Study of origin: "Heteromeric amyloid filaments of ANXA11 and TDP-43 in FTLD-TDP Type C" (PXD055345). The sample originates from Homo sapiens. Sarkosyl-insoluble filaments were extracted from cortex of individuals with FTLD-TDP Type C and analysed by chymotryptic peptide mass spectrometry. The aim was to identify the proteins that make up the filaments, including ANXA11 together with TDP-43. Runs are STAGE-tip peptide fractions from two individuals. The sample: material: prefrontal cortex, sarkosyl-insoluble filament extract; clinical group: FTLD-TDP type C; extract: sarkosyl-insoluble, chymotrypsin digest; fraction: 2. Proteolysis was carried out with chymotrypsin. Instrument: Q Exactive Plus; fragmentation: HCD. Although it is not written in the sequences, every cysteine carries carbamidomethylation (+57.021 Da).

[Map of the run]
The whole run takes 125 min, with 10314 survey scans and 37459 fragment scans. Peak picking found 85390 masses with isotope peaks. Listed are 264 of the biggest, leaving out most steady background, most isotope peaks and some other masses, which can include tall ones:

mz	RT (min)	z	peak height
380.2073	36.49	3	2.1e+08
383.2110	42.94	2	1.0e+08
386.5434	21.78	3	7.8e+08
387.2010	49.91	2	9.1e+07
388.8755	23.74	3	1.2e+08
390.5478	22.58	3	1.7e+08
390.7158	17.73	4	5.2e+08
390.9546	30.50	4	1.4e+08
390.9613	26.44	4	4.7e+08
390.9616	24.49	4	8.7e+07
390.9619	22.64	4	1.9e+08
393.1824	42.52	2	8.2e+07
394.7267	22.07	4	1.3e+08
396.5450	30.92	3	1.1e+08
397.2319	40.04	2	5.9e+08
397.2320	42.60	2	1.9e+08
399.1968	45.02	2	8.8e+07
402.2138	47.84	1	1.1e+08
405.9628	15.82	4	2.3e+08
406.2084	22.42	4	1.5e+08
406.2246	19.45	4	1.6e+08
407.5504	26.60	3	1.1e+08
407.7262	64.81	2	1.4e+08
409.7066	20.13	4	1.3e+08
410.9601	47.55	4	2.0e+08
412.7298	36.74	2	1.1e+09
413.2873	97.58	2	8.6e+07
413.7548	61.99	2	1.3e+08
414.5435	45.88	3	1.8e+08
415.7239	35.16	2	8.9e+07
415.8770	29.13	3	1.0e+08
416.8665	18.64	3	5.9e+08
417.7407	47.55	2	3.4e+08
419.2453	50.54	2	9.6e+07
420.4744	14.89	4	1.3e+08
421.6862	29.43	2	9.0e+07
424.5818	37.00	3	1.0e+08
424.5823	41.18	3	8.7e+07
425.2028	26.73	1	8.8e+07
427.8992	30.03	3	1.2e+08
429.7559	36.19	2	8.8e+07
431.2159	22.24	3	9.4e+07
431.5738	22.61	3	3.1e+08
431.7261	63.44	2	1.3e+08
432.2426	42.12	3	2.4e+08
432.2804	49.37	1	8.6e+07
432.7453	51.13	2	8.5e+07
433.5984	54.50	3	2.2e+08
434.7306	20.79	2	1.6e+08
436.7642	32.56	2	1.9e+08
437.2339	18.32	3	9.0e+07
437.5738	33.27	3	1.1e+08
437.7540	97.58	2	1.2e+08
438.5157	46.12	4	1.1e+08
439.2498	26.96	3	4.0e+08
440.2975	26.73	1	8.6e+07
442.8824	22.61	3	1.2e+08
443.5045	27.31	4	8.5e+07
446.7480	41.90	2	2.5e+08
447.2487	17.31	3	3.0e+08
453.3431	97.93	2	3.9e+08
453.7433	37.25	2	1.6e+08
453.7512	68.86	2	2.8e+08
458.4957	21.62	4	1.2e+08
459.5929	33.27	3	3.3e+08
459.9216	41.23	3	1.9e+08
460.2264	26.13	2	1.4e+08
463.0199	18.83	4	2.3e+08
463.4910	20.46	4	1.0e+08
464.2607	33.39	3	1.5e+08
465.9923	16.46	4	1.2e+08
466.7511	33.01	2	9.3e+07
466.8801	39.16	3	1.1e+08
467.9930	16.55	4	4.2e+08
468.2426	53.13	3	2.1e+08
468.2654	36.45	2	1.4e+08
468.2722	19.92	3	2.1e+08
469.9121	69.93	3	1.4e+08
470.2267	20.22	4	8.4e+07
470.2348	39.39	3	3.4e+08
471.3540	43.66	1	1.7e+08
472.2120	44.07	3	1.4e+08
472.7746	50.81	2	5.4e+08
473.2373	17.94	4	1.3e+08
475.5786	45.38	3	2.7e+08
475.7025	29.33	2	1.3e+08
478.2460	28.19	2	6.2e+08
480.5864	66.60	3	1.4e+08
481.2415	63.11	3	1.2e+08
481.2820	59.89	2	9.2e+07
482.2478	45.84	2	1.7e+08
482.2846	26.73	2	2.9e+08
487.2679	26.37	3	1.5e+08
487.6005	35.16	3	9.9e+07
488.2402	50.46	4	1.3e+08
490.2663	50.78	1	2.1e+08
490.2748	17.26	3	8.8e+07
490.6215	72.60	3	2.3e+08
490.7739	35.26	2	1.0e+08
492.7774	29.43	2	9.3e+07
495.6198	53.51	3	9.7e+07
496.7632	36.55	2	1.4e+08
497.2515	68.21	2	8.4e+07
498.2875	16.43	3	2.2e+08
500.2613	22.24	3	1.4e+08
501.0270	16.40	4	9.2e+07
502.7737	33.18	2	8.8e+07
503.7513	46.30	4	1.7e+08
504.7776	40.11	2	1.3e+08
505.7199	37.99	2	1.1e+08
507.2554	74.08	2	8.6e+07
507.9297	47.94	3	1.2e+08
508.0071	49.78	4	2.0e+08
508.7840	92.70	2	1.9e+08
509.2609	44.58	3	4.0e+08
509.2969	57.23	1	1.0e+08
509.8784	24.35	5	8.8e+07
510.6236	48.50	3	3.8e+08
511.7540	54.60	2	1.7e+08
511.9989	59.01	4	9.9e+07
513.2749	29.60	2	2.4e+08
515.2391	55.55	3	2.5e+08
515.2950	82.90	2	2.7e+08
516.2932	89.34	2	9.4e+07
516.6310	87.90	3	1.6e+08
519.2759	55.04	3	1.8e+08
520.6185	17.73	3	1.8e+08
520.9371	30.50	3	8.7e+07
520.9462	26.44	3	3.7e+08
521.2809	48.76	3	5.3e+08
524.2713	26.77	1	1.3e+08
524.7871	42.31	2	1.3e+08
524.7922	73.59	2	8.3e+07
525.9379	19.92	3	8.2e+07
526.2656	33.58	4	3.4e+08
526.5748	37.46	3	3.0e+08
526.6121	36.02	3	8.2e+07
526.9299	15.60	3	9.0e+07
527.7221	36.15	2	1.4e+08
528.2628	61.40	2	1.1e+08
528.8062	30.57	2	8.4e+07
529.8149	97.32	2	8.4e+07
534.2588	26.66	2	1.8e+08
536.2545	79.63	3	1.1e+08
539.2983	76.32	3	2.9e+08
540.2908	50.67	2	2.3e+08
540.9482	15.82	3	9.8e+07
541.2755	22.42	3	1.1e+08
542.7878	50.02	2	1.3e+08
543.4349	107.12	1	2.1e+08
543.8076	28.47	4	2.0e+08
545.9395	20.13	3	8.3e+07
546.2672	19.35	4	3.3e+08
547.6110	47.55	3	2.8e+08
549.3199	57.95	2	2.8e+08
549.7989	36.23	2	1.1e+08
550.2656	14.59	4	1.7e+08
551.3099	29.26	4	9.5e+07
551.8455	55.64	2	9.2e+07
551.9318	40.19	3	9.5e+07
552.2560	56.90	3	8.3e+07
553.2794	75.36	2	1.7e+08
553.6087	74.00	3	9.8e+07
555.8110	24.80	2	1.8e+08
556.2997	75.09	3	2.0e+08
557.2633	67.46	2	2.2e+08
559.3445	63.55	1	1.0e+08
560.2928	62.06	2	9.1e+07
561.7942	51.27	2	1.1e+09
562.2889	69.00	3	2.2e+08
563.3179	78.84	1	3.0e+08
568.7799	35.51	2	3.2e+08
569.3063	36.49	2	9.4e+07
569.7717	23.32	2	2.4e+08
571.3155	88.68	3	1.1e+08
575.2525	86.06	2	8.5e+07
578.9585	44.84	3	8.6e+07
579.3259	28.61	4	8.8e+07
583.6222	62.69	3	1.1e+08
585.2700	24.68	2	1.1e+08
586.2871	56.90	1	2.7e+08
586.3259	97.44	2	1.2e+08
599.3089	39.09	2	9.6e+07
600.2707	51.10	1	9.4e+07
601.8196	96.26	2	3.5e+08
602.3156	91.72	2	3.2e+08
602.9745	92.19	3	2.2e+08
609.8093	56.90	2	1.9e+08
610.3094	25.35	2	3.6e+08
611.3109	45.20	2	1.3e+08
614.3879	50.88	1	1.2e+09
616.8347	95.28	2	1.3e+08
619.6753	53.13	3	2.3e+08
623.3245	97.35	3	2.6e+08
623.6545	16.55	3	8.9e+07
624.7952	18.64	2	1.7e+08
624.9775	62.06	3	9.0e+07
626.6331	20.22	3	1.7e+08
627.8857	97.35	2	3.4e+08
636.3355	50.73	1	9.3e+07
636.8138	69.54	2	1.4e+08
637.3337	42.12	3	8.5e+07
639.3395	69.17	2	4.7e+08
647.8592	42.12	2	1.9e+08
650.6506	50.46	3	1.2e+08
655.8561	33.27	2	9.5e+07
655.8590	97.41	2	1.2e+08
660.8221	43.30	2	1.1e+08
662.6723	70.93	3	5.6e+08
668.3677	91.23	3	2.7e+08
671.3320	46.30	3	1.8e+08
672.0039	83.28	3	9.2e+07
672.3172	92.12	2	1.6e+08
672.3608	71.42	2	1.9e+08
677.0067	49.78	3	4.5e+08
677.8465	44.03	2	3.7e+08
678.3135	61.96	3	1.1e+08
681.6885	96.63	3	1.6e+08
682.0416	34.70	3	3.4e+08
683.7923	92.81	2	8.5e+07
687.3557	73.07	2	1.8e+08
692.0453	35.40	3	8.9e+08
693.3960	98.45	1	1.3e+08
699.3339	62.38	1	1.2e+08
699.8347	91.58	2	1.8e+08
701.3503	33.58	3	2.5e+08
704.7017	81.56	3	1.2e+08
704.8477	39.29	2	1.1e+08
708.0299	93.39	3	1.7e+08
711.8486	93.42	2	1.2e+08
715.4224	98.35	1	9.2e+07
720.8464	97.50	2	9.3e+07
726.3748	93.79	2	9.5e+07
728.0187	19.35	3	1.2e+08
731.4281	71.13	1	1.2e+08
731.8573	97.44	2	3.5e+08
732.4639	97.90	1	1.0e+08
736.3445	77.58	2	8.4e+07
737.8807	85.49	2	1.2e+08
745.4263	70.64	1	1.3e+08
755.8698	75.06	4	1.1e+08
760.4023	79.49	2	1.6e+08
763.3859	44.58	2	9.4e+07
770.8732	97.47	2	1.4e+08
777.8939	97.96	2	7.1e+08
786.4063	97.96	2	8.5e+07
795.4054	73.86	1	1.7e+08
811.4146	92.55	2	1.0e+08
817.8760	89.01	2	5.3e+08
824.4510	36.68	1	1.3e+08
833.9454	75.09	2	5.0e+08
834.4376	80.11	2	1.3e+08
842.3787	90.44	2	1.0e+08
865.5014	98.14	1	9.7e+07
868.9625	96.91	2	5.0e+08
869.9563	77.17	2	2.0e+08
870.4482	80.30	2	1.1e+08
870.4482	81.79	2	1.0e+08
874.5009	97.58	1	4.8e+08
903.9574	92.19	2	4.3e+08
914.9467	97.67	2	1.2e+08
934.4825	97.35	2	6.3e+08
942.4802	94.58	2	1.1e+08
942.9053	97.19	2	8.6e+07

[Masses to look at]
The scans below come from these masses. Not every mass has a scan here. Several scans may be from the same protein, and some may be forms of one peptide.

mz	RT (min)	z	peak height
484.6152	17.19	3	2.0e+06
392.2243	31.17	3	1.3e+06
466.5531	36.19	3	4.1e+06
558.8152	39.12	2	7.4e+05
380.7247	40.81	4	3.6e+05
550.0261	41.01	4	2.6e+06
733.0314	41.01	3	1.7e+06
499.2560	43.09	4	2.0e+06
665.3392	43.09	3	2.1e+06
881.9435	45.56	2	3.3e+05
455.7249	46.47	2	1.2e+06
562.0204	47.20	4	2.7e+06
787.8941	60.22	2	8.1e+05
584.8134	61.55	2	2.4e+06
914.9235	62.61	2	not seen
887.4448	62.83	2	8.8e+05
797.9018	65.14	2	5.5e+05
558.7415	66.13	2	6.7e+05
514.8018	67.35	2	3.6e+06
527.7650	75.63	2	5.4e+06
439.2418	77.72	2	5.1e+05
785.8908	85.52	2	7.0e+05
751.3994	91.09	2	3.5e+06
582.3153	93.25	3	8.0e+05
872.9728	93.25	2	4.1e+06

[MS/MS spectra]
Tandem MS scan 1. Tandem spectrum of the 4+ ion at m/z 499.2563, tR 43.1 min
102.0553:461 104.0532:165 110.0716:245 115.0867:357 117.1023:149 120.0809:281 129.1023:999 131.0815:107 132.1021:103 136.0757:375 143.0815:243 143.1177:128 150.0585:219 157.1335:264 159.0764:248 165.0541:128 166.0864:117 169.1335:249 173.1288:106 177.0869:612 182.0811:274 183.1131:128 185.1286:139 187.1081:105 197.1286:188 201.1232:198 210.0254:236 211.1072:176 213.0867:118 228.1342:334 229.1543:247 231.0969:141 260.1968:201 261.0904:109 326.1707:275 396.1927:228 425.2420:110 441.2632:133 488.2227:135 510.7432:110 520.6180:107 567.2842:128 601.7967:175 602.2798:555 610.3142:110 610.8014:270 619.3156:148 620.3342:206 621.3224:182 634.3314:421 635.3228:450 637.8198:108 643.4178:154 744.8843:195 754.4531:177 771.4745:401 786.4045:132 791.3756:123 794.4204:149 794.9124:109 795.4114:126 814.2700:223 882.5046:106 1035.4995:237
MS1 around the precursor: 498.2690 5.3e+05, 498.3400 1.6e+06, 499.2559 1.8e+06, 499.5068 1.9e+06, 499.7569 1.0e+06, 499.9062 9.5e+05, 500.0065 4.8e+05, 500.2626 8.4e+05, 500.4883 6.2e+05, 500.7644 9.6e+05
Assigned peaks: y2 (177.0869) | b2 (143.0815) | b8 (791.3756) | b8 2+ (396.1927) | b10 (1035.4995) | b14 2+ (744.8843) | b15 2+ (794.4204) | y2-H2O (159.0764) | a2 (115.0867) | imm E (102.0553) | imm M (104.0532) | imm H (110.0716)
Match: AAGNKPDHMIKPVEVTESA
Confidence in the match: 0.90
Also possible: none in contention
Source protein: UDP-N-acetylglucosamine--peptide N-acetylglucosaminyltransferase 110 kDa subunit (OGT, O15294)

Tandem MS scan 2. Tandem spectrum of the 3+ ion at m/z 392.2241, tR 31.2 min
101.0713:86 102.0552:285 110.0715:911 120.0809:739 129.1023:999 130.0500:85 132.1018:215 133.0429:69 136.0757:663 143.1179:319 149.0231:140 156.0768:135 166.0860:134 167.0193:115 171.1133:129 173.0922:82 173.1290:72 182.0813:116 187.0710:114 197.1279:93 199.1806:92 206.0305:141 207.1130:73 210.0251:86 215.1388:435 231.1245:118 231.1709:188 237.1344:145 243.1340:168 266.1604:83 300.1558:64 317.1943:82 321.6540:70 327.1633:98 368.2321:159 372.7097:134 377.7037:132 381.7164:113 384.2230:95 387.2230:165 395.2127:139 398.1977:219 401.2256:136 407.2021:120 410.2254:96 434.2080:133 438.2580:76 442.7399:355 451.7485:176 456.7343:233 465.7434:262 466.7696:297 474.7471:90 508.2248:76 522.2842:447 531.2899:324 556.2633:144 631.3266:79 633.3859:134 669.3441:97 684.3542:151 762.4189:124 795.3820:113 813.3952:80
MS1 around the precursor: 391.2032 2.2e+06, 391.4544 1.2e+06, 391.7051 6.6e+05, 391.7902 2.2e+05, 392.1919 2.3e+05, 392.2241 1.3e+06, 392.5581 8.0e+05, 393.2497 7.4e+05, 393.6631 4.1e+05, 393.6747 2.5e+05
Assigned peaks: y1 (132.1018) | y2 (231.1709) | y3 (368.2321) | y5 (633.3859) | y5 2+ (317.1943) | y6 (762.4189) | y6 2+ (381.7164) | y7 2+ (438.2580) | y8 2+ (466.7696) | y9 2+ (531.2899) | b2 (243.1340) | b3 (300.1558) | b9 2+ (522.2842) | y6-H2O 2+ (372.7097) | b7-H2O 2+ (395.2127) | a2 (215.1388) | imm E (102.0552) | imm H (110.0715)
Match: IEGIEHKHVL
Confidence in the match: 0.99
Also possible: none in contention
Source protein: Exocyst complex component 4 (EXOC4, Q96A65)

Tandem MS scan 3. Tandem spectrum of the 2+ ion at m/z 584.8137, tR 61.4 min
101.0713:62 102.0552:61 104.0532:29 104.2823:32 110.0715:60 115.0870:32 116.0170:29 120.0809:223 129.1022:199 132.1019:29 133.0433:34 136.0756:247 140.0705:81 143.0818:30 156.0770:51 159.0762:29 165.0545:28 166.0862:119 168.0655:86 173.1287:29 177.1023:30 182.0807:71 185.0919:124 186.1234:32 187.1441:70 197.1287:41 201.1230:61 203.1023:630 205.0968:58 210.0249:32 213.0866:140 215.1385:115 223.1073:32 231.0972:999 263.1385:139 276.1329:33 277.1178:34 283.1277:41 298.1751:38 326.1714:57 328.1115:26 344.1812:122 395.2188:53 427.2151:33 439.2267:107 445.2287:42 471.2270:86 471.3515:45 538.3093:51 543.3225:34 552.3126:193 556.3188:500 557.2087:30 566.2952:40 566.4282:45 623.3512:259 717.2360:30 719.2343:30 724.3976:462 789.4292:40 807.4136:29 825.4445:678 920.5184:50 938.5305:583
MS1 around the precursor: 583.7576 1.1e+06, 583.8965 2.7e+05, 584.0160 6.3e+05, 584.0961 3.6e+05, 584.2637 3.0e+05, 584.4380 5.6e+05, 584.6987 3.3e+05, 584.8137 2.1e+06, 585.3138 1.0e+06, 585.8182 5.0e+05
Assigned peaks: y1 (182.0807) | y2 (283.1277) | y3 (439.2267) | y4 (552.3126) | y5 (623.3512) | y6 (724.3976) | y7 (825.4445) | y8 (938.5305) | b2 (231.0972) | b3 (344.1812) | b4 (445.2287) | y8-H2O (920.5184) | b2-H2O (213.0866) | b3-H2O (326.1714) | b4-H2O (427.2151) | a2 (203.1023) | internal LT-CO (187.1441) | internal LT-H2O (197.1287) | internal LT (215.1385) | imm E (102.0552) | imm Y (136.0756)
Match: TELTTAIRTY
Confidence in the match: 0.99
Also possible: none in contention
Source protein: Exocyst complex component 4 (EXOC4, Q96A65)

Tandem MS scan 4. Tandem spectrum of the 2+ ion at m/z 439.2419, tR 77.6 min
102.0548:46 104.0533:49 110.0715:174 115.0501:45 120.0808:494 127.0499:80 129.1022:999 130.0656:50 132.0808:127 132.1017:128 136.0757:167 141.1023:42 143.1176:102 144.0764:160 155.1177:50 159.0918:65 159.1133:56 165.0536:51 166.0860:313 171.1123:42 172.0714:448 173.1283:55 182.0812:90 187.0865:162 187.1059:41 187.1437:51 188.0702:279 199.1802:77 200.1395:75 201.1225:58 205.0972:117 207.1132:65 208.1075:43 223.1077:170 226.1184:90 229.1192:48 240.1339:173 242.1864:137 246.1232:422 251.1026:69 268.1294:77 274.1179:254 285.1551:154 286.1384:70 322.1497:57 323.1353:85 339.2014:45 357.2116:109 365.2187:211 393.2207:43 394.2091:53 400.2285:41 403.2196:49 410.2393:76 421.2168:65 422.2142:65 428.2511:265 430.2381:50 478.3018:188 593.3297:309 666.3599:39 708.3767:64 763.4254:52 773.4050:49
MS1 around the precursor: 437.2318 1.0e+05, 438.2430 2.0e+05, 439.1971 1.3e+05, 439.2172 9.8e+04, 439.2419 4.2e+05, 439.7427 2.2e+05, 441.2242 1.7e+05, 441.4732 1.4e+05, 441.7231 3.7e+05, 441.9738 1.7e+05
Assigned peaks: y1 (166.0860) | y3 (365.2187) | y4 (478.3018) | y5 (593.3297) | b2 (172.0714) | b3 (285.1551) | b3-NH3 (268.1294) | a2 (144.0764) | parent-H2O 2+ (430.2381) | internal GID (286.1384) | internal DLK (357.2116) | internal DLKA (428.2511) | imm F (120.0808)
Match: NGIDLKAF
Confidence in the match: 0.99
Also possible: none in contention
Source protein: UDP-N-acetylglucosamine--peptide N-acetylglucosaminyltransferase 110 kDa subunit (OGT, O15294)

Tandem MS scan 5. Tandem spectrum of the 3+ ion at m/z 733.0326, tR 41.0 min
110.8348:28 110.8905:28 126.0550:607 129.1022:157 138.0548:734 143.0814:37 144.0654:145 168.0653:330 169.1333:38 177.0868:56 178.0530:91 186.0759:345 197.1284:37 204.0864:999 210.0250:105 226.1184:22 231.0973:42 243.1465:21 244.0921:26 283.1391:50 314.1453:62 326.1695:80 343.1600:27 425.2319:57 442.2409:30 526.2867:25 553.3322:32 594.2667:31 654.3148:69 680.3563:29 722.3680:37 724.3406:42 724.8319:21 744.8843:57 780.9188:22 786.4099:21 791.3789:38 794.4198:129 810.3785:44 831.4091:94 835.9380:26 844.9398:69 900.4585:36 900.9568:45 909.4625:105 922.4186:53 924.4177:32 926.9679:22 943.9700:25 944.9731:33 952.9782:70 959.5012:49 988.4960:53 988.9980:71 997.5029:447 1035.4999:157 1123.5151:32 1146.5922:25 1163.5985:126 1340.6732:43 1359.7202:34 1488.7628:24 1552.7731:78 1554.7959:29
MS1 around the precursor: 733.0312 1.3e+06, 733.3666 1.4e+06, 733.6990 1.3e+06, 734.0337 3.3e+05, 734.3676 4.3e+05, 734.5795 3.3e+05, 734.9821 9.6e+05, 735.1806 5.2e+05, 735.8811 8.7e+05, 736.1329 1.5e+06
Assigned peaks: y2 (177.0868) | y8 (831.4091) | y9 (959.5012) | y14 (1552.7731) | b2 (143.0814) | b4 (314.1453) | b5 (442.2409) | b7 (654.3148) | b8 (791.3789) | b9 (922.4186) | b10 (1035.4999) | b11 (1163.5985) | b13 (1359.7202) | b13 2+ (680.3563) | b14 (1488.7628) | b14 2+ (744.8843) | b15 2+ (794.4198) | b16 2+ (844.9398) | b17 2+ (909.4625) | b18 2+ (952.9782) | b16-H2O 2+ (835.9380) | b17-H2O 2+ (900.4585) | b17-NH3 2+ (900.9568) | b18-H2O 2+ (943.9700) | ox HexNAc fragment (138.0548) | ox HexNAc fragment (144.0654) | ox HexNAc-2H2O (168.0653) | ox HexNAc-H2O (186.0759) | ox HexNAc (204.0864) | Y0 2+ (997.5029) | internal PV-CO (169.1333) | internal PV (197.1284) | internal TE (231.0973) | internal NK (243.1465) | internal PVE (326.1695) | internal PVEVT (526.2867) | internal PDHMI (594.2667) | internal PDHMIK (722.3680)
Match: AAGNKPDHMIKPVEVTESA with O-linked sugar of composition HexNAc1 (+203.079 Da); the site is not settled
Confidence in the match: 0.90
Also possible: none in contention
Source protein: UDP-N-acetylglucosamine--peptide N-acetylglucosaminyltransferase 110 kDa subunit (OGT, O15294)

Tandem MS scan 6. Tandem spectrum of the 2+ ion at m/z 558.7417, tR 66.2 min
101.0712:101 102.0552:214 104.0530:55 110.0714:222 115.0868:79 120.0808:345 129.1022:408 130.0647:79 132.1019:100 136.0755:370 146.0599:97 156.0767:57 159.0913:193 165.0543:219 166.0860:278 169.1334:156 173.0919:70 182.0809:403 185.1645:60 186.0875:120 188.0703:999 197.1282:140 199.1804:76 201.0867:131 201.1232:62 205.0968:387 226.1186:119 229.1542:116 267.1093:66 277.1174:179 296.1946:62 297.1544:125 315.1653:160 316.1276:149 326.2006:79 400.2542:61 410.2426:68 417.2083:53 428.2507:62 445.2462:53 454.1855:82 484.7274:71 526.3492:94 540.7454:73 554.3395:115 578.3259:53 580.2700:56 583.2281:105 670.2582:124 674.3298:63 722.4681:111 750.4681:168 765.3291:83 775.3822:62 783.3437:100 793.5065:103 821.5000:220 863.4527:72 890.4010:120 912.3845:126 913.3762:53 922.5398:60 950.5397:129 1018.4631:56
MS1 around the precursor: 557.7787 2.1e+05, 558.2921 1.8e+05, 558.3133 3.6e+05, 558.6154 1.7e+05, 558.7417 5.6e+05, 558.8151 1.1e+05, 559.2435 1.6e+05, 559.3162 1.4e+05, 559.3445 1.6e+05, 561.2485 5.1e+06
Assigned peaks: y1 (205.0968) | b2 (186.0875) | b4 (454.1855) | b5 (583.2281) | b6 (670.2582) | b7 (783.3437) | b8 (912.3845) | y2-H2O (316.1276) | b7-H2O (765.3291) | imm E (102.0552) | imm M (104.0530) | imm H (110.0714) | imm W (159.0913)
Match: ANMHESLEW
Confidence in the match: 0.95
Also possible: none in contention
Source protein: Exocyst complex component 4 (EXOC4, Q96A65)

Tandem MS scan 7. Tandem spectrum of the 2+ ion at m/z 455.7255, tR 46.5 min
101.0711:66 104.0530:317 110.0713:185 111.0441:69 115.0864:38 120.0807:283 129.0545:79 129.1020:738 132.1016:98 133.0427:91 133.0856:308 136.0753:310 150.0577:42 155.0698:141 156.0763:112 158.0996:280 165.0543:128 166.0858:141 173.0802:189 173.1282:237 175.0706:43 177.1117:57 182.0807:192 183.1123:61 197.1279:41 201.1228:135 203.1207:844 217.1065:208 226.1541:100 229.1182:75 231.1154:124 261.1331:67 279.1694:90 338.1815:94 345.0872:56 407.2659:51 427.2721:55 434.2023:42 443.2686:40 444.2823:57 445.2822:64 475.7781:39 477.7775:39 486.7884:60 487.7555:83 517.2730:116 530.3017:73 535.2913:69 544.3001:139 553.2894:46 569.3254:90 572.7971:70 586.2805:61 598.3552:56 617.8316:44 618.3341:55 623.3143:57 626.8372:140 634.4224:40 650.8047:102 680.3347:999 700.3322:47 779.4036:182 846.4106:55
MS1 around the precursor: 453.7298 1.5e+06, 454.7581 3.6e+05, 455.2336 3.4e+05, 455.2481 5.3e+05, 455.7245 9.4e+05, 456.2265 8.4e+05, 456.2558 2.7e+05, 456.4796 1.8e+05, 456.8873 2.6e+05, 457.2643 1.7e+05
Assigned peaks: y1 (182.0807) | y2 (338.1815) | y5 (623.3143) | y6 (680.3347) | y7 (779.4036) | b2 (231.1154) | a2 (203.1207) | imm M (104.0530) | imm Y (136.0753)
Match: MVGGLDRY
Confidence in the match: 0.99
Also possible: none in contention
Source protein: Aspartate--tRNA ligase, mitochondrial (DARS2, Q6PI48)

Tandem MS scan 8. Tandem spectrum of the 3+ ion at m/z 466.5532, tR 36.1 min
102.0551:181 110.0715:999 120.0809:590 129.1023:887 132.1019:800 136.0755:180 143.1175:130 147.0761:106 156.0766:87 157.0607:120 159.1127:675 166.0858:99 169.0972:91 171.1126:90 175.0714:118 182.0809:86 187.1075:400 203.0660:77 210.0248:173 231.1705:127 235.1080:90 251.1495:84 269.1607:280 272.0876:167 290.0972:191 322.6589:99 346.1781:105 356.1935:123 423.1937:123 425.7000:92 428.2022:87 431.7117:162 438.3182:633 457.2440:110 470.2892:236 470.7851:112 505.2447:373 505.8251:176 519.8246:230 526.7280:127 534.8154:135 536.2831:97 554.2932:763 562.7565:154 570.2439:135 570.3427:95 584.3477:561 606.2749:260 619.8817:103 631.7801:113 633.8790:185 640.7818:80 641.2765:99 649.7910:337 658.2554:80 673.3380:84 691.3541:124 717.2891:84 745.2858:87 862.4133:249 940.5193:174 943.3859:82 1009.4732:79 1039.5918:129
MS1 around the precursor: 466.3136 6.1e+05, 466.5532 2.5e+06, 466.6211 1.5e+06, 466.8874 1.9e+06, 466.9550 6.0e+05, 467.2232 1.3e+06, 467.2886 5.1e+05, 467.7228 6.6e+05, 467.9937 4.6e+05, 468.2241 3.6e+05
Assigned peaks: y1 (132.1019) | y2 (269.1607) | y3 (356.1935) | y4 (457.2440) | y5 (554.2932) | y6 (691.3541) | y6 2+ (346.1781) | y8 (862.4133) | y8 2+ (431.7117) | y9 (1009.4732) | y9 2+ (505.2447) | y10 2+ (562.7565) | y11 2+ (606.2749) | y12 2+ (649.7910) | b2 (187.1075) | y2-H2O (251.1495) | y5-H2O (536.2831) | y6-H2O (673.3380) | y8-NH3 2+ (423.1937) | y12-H2O 2+ (640.7818) | y12-NH3 2+ (641.2765) | b2-H2O (169.0972) | a2 (159.1127) | internal SS-CO (147.0761) | internal SS-H2O (157.0607) | internal SS (175.0714) | internal SD (203.0660) | internal SSD-H2O (272.0876) | internal SSD (290.0972) | imm H (110.0715) | imm F (120.0809)
Match: VSSDFGNHPTSHL
Confidence in the match: 0.99
Also possible: none in contention
Source protein: UDP-N-acetylglucosamine--peptide N-acetylglucosaminyltransferase 110 kDa subunit (OGT, O15294)

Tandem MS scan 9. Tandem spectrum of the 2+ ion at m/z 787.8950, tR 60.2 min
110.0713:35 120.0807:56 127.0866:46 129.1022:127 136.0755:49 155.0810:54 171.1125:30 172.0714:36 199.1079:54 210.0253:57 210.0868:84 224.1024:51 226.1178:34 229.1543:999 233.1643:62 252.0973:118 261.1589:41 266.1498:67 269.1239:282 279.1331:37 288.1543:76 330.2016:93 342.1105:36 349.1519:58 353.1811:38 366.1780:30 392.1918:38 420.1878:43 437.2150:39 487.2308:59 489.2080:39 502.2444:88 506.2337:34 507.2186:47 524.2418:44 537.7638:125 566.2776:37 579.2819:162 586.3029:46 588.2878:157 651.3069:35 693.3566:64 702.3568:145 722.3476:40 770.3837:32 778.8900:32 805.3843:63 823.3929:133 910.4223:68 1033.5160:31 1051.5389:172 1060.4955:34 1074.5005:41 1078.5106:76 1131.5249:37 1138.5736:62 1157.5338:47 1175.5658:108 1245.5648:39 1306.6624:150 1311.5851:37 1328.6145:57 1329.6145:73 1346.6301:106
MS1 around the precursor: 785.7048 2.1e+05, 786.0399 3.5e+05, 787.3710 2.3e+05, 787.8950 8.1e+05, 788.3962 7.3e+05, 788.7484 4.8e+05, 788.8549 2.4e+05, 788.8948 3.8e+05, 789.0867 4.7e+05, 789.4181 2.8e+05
Assigned peaks: y2 (229.1543) | y3 (330.2016) | y10 (1051.5389) | y11 (1138.5736) | y13 (1306.6624) | y14 2+ (702.3568) | b2 (172.0714) | b3 (269.1239) | b4 (366.1780) | b5 (437.2150) | b6 (524.2418) | b14 (1346.6301) | b15 2+ (722.3476) | y14-H2O 2+ (693.3566) | b3-NH3 (252.0973) | b4-NH3 (349.1519) | b5-NH3 (420.1878) | b6-H2O (506.2337) | b6-NH3 (507.2186) | b14-H2O (1328.6145) | b14-NH3 (1329.6145) | parent-H2O 2+ (778.8900) | internal GP-CO (127.0866) | internal GP (155.0810) | internal TP-CO (171.1125) | internal TP (199.1079) | internal PPA (266.1498) | internal SLS (288.1543) | internal PPAS (353.1811) | internal PSLSHE (651.3069) | imm H (110.0713)
Match: NGPPASPSLSHEATPL
Confidence in the match: 0.99
Also possible: none in contention
Source protein: MAP/microtubule affinity-regulating kinase 3 (MARK3, P27448)

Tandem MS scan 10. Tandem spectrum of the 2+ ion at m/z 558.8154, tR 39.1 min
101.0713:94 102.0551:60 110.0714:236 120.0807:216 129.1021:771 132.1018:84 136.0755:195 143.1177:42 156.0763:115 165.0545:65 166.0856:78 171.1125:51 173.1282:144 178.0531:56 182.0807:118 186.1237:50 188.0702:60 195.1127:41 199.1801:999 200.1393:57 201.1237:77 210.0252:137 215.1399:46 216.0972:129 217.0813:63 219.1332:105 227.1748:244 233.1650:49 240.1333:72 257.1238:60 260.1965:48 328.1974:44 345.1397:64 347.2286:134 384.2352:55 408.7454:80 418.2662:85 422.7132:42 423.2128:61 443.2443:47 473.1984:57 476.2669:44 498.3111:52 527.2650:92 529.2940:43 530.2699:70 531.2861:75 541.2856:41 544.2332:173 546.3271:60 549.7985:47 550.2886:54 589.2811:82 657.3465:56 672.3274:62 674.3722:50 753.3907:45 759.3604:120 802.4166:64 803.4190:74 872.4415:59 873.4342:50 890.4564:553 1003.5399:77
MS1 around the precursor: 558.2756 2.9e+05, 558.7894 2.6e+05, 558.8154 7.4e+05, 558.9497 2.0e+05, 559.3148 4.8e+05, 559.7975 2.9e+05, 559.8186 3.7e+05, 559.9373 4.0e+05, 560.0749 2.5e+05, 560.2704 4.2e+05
Assigned peaks: y1 (132.1018) | y2 (219.1332) | y3 (347.2286) | y4 (418.2662) | y5 (546.3271) | y7 (803.4190) | y8 (890.4564) | y9 (1003.5399) | b2 (227.1748) | b4 (443.2443) | y2-H2O (201.1237) | y5-NH3 (529.2940) | y8-H2O (872.4415) | y8-NH3 (873.4342) | a2 (199.1801) | internal QAK (328.1974) | internal SEQ (345.1397) | internal SEQQ (473.1984) | imm Q (101.0713) | imm E (102.0551)
Match: IISEQQAKSL
Confidence in the match: 0.99
Also possible: none in contention
Source protein: Signal transducer and activator of transcription 5B (STAT5B, P51692) (or a close relative)

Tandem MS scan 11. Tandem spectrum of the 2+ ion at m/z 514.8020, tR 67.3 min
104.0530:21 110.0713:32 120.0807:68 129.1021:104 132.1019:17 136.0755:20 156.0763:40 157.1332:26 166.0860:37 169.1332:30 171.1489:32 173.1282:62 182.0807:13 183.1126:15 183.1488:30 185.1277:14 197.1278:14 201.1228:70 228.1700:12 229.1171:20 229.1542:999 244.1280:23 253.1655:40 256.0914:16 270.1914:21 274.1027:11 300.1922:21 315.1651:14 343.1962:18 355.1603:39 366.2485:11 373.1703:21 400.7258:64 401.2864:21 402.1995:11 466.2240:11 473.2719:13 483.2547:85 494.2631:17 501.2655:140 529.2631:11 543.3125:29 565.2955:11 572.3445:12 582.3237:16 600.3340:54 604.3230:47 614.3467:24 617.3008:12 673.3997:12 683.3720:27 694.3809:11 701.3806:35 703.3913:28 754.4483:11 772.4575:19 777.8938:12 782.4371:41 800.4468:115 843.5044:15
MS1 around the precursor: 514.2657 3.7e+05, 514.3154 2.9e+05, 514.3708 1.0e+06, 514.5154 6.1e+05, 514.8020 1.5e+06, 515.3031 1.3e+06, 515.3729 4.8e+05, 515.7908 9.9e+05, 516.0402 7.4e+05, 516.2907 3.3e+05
Assigned peaks: y1 (132.1019) | y2 (229.1542) | b2 (201.1228) | b3 (300.1922) | b5 (543.3125) | b6 (614.3467) | b7 (701.3806) | b8 (800.4468) | b8 2+ (400.7258) | b2-H2O (183.1126) | b7-H2O (683.3720) | b8-H2O (782.4371) | a2 (173.1282) | a8 (772.4575) | internal VP-CO (169.1332) | internal VP (197.1278) | internal VK (228.1700) | internal KD (244.1280) | internal DAS-H2O (256.0914) | internal DAS (274.1027) | internal KDA (315.1651) | internal VKD (343.1962) | internal DASV (373.1703) | internal KDAS (402.1995)
Match: SLVKDASVPL
Confidence in the match: 0.99
Also possible: none in contention
Source protein: Exocyst complex component 4 (EXOC4, Q96A65)

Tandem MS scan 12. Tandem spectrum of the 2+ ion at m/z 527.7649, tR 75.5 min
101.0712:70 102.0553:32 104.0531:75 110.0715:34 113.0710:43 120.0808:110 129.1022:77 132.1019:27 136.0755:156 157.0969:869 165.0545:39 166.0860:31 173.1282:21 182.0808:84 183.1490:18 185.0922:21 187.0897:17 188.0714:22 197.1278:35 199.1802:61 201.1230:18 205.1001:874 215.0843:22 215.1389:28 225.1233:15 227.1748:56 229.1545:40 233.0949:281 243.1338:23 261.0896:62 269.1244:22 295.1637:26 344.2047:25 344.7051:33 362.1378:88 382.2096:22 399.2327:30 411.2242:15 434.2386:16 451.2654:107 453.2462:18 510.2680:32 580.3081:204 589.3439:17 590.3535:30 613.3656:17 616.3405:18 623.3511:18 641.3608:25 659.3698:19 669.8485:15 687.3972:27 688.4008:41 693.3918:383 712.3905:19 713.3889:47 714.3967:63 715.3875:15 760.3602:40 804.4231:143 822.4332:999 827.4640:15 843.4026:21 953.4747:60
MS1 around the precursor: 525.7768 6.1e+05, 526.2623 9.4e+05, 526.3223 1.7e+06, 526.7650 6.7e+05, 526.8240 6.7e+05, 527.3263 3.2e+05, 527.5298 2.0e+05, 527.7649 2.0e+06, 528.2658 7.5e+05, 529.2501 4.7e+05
Assigned peaks: y1 (182.0808) | y2 (295.1637) | y3 (451.2654) | y4 (580.3081) | y5 (693.3918) | y6 (822.4332) | y7 (953.4747) | b2 (233.0949) | b3 (362.1378) | b6 (760.3602) | y3-NH3 (434.2386) | y6-H2O (804.4231) | b2-H2O (215.0843) | a2 (205.1001) | internal EL-CO (215.1389) | internal EL-H2O (225.1233) | internal EL (243.1338) | internal ME (261.0896) | internal LER (399.2327) | imm E (102.0553) | imm M (104.0531) | imm Y (136.0755)
Match: TMELERLY
Confidence in the match: 0.99
Also possible: none in contention
Source protein: UDP-N-acetylglucosamine--peptide N-acetylglucosaminyltransferase 110 kDa subunit (OGT, O15294)

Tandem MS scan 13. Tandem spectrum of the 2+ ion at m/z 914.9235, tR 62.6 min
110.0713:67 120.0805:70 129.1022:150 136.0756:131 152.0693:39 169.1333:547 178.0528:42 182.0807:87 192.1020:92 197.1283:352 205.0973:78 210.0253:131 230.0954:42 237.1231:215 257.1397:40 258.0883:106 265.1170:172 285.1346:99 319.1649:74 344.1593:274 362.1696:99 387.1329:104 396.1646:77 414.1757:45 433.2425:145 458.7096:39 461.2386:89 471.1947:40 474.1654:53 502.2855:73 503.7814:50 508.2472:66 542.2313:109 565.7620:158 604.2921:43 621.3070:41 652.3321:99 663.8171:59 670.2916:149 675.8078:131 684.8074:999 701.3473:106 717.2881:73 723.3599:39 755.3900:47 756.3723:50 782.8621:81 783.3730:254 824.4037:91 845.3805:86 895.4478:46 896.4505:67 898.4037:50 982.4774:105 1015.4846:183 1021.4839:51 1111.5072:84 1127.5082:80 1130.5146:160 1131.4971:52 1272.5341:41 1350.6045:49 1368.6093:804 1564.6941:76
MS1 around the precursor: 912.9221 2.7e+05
Assigned peaks: y1 (182.0807) | y6 (652.3321) | y7 (723.3599) | y8 (824.4037) | y9 (895.4478) | y10 (982.4774) | y11 (1111.5072) | y13 (1368.6093) | y13 2+ (684.8074) | y15 2+ (782.8621) | b2 (265.1170) | b3 (362.1696) | b4 (461.2386) | y13-H2O (1350.6045) | y13-H2O 2+ (675.8078) | b3-H2O (344.1593) | a2 (237.1231) | a4 (433.2425) | internal PV-CO (169.1333) | internal PV (197.1283) | internal PC-CO (230.0954) | internal PC (258.0883) | internal PCE (387.1329) | internal PCES (474.1654) | imm Y (136.0756)
Match: YTPVPCESATAKAVDGY
Confidence in the match: 0.99
Also possible: none in contention
Source protein: Signal transducer and activator of transcription 5B (STAT5B, P51692)

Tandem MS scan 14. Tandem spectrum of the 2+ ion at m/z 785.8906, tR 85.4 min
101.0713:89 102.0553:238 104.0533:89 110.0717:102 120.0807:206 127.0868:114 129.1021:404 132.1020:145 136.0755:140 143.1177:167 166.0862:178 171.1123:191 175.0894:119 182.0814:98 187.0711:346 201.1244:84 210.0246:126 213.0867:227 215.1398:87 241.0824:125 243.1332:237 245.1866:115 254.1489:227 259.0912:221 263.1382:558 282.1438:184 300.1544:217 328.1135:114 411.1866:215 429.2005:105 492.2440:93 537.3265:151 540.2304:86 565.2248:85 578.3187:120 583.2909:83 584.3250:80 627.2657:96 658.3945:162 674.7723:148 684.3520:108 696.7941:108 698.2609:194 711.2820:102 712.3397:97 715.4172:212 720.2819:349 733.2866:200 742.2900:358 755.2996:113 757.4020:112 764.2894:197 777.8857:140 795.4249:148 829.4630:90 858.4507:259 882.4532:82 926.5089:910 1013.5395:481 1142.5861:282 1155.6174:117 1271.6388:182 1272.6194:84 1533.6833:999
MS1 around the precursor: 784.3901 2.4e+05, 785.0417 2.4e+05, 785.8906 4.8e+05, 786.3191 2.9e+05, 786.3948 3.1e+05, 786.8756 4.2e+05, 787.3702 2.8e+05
Assigned peaks: y1 (132.1020) | y2 (245.1866) | y6 (658.3945) | y7 (715.4172) | y8 (829.4630) | y9 (926.5089) | y10 (1013.5395) | y11 (1142.5861) | y12 (1271.6388) | b2 (187.0711) | b3 (300.1544) | b4 (429.2005) | y13-NH3 2+ (684.3520) | b3-H2O (282.1438) | b4-H2O (411.1866) | b5-H2O (540.2304) | b6-H2O (627.2657) | a1 (102.0553) | imm M (104.0533)
Match: EGLEESPNGPKMGLL
Confidence in the match: 0.99
Also possible: none in contention
Source protein: Melanoma-associated antigen E1 (MAGEE1, Q9HCI5)

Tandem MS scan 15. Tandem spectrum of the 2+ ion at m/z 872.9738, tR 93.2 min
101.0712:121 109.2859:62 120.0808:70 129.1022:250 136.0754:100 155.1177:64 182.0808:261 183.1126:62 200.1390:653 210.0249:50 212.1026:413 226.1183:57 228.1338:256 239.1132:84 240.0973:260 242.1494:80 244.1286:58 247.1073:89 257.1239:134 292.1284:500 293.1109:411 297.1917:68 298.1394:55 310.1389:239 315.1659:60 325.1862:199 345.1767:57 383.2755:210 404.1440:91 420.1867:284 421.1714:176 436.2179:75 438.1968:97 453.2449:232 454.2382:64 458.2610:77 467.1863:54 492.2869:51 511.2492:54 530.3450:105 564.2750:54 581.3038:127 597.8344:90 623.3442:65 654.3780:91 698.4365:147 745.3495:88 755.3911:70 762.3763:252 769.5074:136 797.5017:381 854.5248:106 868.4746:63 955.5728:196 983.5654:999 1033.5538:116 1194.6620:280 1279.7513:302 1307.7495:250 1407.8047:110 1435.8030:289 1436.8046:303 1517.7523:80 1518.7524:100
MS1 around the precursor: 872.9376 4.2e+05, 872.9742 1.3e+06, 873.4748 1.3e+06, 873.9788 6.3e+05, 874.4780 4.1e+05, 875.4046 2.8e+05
Assigned peaks: y1 (182.0808) | y2 (310.1389) | y3 (438.1968) | y6 (762.3763) | b3 (383.2755) | b4 (530.3450) | b6 (698.4365) | b7 (797.5017) | b8 (854.5248) | b9 (983.5654) | b9 2+ (492.2869) | b11 (1194.6620) | b11 2+ (597.8344) | b12 (1307.7495) | b12 2+ (654.3780) | b13 (1435.8030) | y2-H2O (292.1284) | y2-NH3 (293.1109) | y3-H2O (420.1867) | y3-NH3 (421.1714) | y6-NH3 (745.3495) | a7 (769.5074) | a9 (955.5728) | a12 (1279.7513) | a13 (1407.8047) | internal NI-CO (200.1390) | internal PN (212.1026) | internal NI (228.1338) | internal IQ (242.1494) | internal QQ (257.1239) | internal PNI (325.1862) | internal PNIQ (453.2449) | internal PNIQQ (581.3038) | imm Q (101.0712) | imm F (120.0808) | imm Y (136.0754) | b13 13C (1436.8046)
Match: LLRFPAVGEPNIQQY
Confidence in the match: 0.99
Also possible: none in contention
Source protein: UDP-N-acetylglucosamine--peptide N-acetylglucosaminyltransferase 110 kDa subunit (OGT, O15294)

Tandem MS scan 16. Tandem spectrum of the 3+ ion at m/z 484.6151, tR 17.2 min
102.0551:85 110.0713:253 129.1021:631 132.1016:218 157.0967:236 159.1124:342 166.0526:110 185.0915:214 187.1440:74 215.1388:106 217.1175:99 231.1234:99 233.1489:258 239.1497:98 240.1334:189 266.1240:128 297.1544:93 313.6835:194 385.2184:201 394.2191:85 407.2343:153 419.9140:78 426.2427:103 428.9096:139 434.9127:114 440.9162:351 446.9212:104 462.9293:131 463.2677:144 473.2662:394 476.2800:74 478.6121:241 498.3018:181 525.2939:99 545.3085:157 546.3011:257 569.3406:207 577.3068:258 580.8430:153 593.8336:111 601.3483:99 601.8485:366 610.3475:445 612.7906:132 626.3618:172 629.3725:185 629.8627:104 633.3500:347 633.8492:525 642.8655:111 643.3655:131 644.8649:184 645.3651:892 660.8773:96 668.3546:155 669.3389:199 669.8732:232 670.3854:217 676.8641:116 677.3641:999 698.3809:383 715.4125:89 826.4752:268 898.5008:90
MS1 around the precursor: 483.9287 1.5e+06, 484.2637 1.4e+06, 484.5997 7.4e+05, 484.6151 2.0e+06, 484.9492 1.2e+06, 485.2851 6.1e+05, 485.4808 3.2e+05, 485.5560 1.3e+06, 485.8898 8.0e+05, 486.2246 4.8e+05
Assigned peaks: y1 (132.1016) | y2 (233.1489) | y5 (626.3618) | y5 2+ (313.6835) | b3 (385.2184) | b4 (498.3018) | b5 (569.3406) | b6 (698.3809) | b7 (826.4752) | b9 2+ (546.3011) | b10 2+ (610.3475) | b11 2+ (660.8773) | y2-H2O (215.1388) | b2-NH3 (239.1497) | b8-H2O 2+ (473.2662) | b10-H2O 2+ (601.3483) | a6 (670.3854) | parent-H2O 3+ (478.6121) | internal KHQ (394.2191) | imm E (102.0551) | imm H (110.0713)
Match: RVELAEKHQKTL
Confidence in the match: 0.99
Also possible: none in contention
Source protein: Signal transducer and activator of transcription 5B (STAT5B, P51692) (or a close relative)

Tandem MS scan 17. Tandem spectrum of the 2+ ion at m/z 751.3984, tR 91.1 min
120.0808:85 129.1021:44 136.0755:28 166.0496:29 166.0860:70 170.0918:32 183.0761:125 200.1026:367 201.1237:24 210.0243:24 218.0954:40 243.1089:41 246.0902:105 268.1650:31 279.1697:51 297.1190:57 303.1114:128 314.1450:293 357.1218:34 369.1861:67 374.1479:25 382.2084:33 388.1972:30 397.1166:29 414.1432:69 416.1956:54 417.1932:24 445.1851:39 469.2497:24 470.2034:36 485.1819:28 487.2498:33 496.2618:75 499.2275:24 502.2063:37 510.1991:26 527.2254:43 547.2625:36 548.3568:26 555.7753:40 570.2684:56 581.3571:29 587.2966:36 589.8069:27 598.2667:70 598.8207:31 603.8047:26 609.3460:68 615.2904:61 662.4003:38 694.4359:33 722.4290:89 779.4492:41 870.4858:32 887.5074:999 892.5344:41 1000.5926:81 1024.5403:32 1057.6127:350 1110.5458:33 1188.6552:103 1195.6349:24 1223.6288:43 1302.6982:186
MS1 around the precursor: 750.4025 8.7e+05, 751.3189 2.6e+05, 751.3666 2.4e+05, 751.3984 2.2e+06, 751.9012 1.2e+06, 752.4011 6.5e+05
Assigned peaks: y1 (166.0860) | y2 (279.1697) | y4 (548.3568) | y5 (662.4003) | y7 (887.5074) | y8 (1000.5926) | y9 (1057.6127) | y10 (1188.6552) | y11 (1302.6982) | b2 (200.1026) | b3 (314.1450) | b4 (445.1851) | b5 (502.2063) | b6 (615.2904) | b10 (1110.5458) | b10 2+ (555.7753) | b11 (1223.6288) | y7-NH3 (870.4858) | b2-NH3 (183.0761) | b3-NH3 (297.1190) | b5-NH3 (485.1819) | b6-NH3 (598.2667) | b10-NH3 2+ (547.2625) | b11-NH3 2+ (603.8047) | a4 (417.1932) | a6 (587.2966) | a11 (1195.6349) | internal NM-CO (218.0954) | internal QN (243.1089) | internal NM (246.0902) | internal GLP (268.1650) | internal NMG (303.1114) | internal QNM (374.1479) | internal NMGL (416.1956) | internal PQNR (496.2618) | internal PQNRI (609.3460) | internal PQNRII (722.4290) | imm F (120.0808)
Match: AQNMGLPQNRIIF
Confidence in the match: 0.99
Also possible: none in contention
Source protein: UDP-N-acetylglucosamine--peptide N-acetylglucosaminyltransferase 110 kDa subunit (OGT, O15294)

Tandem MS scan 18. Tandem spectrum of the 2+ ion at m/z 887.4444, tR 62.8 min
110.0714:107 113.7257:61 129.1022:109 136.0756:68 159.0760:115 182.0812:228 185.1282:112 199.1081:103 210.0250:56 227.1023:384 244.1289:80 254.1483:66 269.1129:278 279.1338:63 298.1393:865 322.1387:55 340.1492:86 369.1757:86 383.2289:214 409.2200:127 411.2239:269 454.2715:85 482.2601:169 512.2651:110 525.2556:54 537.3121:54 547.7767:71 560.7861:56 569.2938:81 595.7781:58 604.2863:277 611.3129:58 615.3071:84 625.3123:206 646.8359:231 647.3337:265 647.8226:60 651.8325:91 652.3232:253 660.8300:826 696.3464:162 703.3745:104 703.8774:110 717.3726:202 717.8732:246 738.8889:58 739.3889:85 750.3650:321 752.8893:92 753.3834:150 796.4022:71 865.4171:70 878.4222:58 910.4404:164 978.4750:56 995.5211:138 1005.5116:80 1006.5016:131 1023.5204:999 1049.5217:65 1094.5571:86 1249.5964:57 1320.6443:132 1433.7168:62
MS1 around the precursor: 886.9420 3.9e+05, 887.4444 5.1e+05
Assigned peaks: y1 (182.0812) | y2 (269.1129) | y3 (340.1492) | y7 (750.3650) | b2 (159.0760) | b4 (409.2200) | b5 (537.3121) | b8 (796.4022) | b9 (910.4404) | b10 (1023.5204) | b10 2+ (512.2651) | b11 2+ (560.7861) | b12 2+ (625.3123) | b13 (1320.6443) | b13 2+ (660.8300) | b14 2+ (717.3726) | b15 2+ (752.8893) | y3-H2O (322.1387) | b3-H2O (254.1483) | b10-H2O (1005.5116) | b10-NH3 (1006.5016) | b13-H2O 2+ (651.8325) | b13-NH3 2+ (652.3232) | a10 (995.5211) | parent-NH3 2+ (878.4222) | internal AI (185.1282) | internal PE-CO (199.1081) | internal PE (227.1023) | internal KD (244.1289) | internal PEA (298.1393) | internal IPEA (411.2239) | internal PEAIA (482.2601) | internal PEAIAS (569.2938) | imm H (110.0714) | imm Y (136.0756) | b14 2+ 13C (717.8732)
Match: ASIHKDSGNIPEAIASY with an M+1 precursor
Confidence in the match: 0.99
Also possible: none in contention
Source protein: UDP-N-acetylglucosamine--peptide N-acetylglucosaminyltransferase 110 kDa subunit (OGT, O15294)

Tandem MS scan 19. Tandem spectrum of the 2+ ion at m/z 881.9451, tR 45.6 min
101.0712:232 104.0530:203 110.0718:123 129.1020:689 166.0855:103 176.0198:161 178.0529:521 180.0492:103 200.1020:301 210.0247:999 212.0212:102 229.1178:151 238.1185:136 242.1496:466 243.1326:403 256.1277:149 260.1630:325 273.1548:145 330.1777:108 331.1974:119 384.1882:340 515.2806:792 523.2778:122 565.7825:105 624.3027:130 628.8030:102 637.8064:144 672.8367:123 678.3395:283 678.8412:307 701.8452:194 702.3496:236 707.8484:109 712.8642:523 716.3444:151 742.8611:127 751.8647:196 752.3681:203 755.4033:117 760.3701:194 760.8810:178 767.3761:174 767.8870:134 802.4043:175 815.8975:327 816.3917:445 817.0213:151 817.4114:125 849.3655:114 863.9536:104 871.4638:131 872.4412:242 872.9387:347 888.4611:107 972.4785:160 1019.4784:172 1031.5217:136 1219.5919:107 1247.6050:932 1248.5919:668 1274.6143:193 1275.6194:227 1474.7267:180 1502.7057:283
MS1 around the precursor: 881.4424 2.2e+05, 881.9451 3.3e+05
Assigned peaks: y2 (260.1630) | y3 (331.1974) | y5 (515.2806) | y8 (802.4043) | y12 (1274.6143) | y14 2+ (767.3761) | b2 (229.1178) | b9 (1031.5217) | b11 (1247.6050) | b11 2+ (624.3027) | b12 2+ (672.8367) | b13 2+ (716.3444) | b14 (1502.7057) | b14 2+ (751.8647) | b15 2+ (815.8975) | y2-H2O (242.1496) | y2-NH3 (243.1326) | y12-H2O 2+ (628.8030) | y15-NH3 2+ (816.3917) | b13-NH3 2+ (707.8484) | b14-H2O 2+ (742.8611) | a14 (1474.7267) | parent-H2O 2+ (872.4412) | parent-NH3 2+ (872.9387) | internal PSA-H2O (238.1185) | internal PSA (256.1277) | internal PSAQ (384.1882) | imm Q (101.0712) | imm M (104.0530) | b14 2+ 13C (752.3681) | y12 13C (1275.6194)
Match: LDMKNTRTASEPSAQL with an M+1 precursor
Confidence in the match: 0.99
Also possible: none in contention
Source protein: Exocyst complex component 4 (EXOC4, Q96A65)

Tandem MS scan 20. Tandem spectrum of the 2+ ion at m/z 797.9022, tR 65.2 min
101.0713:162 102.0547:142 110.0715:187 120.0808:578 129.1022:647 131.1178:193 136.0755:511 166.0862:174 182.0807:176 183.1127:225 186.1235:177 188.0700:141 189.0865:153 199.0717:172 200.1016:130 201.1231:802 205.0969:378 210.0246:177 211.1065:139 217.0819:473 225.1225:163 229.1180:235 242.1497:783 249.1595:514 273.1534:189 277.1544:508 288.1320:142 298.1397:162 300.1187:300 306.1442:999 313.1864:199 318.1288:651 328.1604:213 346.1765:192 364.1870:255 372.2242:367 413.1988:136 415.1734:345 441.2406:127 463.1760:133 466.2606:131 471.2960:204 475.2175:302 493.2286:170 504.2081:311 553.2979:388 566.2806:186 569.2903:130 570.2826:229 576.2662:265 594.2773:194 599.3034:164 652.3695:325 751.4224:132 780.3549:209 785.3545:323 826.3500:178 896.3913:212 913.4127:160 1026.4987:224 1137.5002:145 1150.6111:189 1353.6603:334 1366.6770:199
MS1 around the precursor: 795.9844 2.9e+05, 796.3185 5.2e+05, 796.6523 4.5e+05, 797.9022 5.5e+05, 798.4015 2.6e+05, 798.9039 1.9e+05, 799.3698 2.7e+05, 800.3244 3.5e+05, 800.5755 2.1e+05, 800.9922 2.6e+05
Assigned peaks: y3 (415.1734) | y5 (599.3034) | y7 (785.3545) | y8 (913.4127) | y9 (1026.4987) | y12 (1353.6603) | b2 (242.1497) | b3 (313.1864) | b4 (441.2406) | y8-NH3 (896.3913) | b2-NH3 (225.1225) | imm Q (101.0713) | imm E (102.0547) | imm H (110.0715)
Match: IQAQQLQGEALHQM
Confidence in the match: 0.99
Also possible: none in contention
Source protein: Signal transducer and activator of transcription 5B (STAT5B, P51692)

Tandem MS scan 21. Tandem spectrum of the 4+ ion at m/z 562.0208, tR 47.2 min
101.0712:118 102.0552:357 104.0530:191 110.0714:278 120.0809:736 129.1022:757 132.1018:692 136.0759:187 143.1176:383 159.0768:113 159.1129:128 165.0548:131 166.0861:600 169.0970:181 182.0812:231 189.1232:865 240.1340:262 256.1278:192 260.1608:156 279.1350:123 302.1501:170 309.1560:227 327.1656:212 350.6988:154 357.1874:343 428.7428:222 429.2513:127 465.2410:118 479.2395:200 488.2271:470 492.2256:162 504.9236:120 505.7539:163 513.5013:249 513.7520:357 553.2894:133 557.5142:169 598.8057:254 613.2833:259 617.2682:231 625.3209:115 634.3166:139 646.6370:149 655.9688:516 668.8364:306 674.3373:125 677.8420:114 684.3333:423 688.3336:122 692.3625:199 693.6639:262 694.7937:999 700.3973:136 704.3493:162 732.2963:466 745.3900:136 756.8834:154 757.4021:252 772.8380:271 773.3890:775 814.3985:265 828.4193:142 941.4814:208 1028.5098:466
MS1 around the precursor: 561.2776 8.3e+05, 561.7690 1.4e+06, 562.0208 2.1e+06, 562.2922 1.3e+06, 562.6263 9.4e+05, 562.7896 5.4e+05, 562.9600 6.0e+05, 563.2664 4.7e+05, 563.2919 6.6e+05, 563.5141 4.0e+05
Assigned peaks: y1 (166.0861) | y5 2+ (350.6988) | y6 (757.4021) | y7 2+ (428.7428) | y12 2+ (692.3625) | y13 2+ (756.8834) | y13 3+ (504.9236) | y14 2+ (814.3985) | b3 (357.1874) | b4 (488.2271) | b5 (617.2682) | b6 (732.2963) | b12 2+ (694.7937) | b14 2+ (772.8380) | b16 3+ (613.2833) | b17 3+ (655.9688) | b18 3+ (693.6639) | parent-NH3 4+ (557.5142) | imm Q (101.0712) | imm E (102.0552) | imm M (104.0530) | imm H (110.0714) | imm F (120.0809)
Match: REAMEDEANRADVGHRQIF with an M+1 precursor
Confidence in the match: 0.99
Also possible: none in contention
Source protein: Melanoma-associated antigen E1 (MAGEE1, Q9HCI5)

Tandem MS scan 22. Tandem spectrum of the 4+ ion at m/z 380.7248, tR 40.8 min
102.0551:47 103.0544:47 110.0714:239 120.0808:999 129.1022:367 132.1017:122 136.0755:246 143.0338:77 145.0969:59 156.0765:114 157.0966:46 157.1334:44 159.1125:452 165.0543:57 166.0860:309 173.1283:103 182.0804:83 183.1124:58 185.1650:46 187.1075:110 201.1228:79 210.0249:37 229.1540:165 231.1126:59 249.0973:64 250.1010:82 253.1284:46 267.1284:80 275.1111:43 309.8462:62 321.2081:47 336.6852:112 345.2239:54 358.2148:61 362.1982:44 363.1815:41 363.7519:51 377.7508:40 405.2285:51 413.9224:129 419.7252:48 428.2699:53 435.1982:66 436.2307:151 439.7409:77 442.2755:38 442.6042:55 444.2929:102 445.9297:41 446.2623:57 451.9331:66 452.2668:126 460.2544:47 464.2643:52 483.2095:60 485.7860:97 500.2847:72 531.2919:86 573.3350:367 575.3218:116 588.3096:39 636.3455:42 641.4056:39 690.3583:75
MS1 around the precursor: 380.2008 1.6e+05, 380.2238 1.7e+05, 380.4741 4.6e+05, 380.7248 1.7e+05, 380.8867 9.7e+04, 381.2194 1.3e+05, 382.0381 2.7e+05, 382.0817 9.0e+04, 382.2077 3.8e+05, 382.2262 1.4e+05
Assigned peaks: y1 (166.0860) | y3 (436.2307) | y5 (636.3455) | y7 2+ (439.7409) | b5 (641.4056) | b5 2+ (321.2081) | b6 2+ (377.7508) | b7 2+ (442.2755) | b8 2+ (485.7860) | b10 3+ (413.9224) | b11 3+ (451.9331) | imm E (102.0551) | imm F (120.0808) | b11 3+ 13C (452.2668)
Match: LKRKDIESIRNF with an M+1 precursor
Confidence in the match: 0.99
Also possible: none in contention
Source protein: Aspartate--tRNA ligase, mitochondrial (DARS2, Q6PI48)

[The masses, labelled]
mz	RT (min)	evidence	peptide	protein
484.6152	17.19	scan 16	RVELAEKHQKTL	STAT5B (or a close relative)
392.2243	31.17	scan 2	IEGIEHKHVL	EXOC4
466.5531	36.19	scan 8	VSSDFGNHPTSHL	OGT
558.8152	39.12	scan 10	IISEQQAKSL	STAT5B (or a close relative)
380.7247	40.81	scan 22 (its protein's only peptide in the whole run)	LKRKDIESIRNF with an M+1 precursor	DARS2 (rests on one peptide)
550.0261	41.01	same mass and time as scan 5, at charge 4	AAGNKPDHMIKPVEVTESA and O-linked sugar of composition HexNAc1 (+203.079 Da), position not fixed by the fragments	OGT
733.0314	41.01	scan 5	AAGNKPDHMIKPVEVTESA with O-linked sugar of composition HexNAc1 (+203.079 Da) (unlocalised)	OGT
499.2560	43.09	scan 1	AAGNKPDHMIKPVEVTESA	OGT
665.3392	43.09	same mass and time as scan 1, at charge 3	AAGNKPDHMIKPVEVTESA	OGT
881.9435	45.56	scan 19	LDMKNTRTASEPSAQL with an M+1 precursor	EXOC4
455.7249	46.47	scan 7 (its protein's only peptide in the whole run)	MVGGLDRY	DARS2 (rests on one peptide)
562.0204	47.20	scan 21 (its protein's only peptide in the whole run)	REAMEDEANRADVGHRQIF with an M+1 precursor	MAGEE1 (rests on one peptide)
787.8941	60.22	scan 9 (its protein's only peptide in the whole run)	NGPPASPSLSHEATPL	MARK3 (rests on one peptide)
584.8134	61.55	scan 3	TELTTAIRTY	EXOC4
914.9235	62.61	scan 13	YTPVPCESATAKAVDGY	STAT5B
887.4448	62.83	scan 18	ASIHKDSGNIPEAIASY with an M+1 precursor	OGT
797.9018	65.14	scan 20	IQAQQLQGEALHQM	STAT5B
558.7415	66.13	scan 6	ANMHESLEW	EXOC4
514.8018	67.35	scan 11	SLVKDASVPL	EXOC4
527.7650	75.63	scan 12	TMELERLY	OGT
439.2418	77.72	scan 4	NGIDLKAF	OGT
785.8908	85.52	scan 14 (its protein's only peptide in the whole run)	EGLEESPNGPKMGLL	MAGEE1 (rests on one peptide)
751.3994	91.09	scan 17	AQNMGLPQNRIIF	OGT
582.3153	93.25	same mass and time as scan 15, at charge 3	LLRFPAVGEPNIQQY	OGT
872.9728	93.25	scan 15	LLRFPAVGEPNIQQY	OGT

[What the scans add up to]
- Scans 1, 4, 5, 8, 12, 15, 17 and 18: 7 peptides of UDP-N-acetylglucosamine--peptide N-acetylglucosaminyltransferase 110 kDa subunit (OGT, O15294). These scans cover residues 436-452, 561-573, 737-744, 875-902, 1013-1020 and 1028-1046 of its 1046 residues.
- Scans 2, 3, 6, 11 and 19: 5 peptides of Exocyst complex component 4 (EXOC4, Q96A65). These scans cover residues 67-76, 116-125, 220-229, 401-416 and 711-719 of its 974 residues.
- Scans 7 and 22: 2 peptides of Aspartate--tRNA ligase, mitochondrial (DARS2, Q6PI48). These scans cover residues 251-258 and 379-390 of its 645 residues.
- Scans 10, 13, 16 and 20: 4 peptides of Signal transducer and activator of transcription 5B (STAT5B, P51692). These scans cover residues 5-18, 226-237, 373-382 and 683-699 of its 787 residues. 2 of the peptides could also come from a close relative.
- Scans 14 and 21: 2 peptides of Melanoma-associated antigen E1 (MAGEE1, Q9HCI5). These scans cover residues 570-584 and 934-952 of its 957 residues.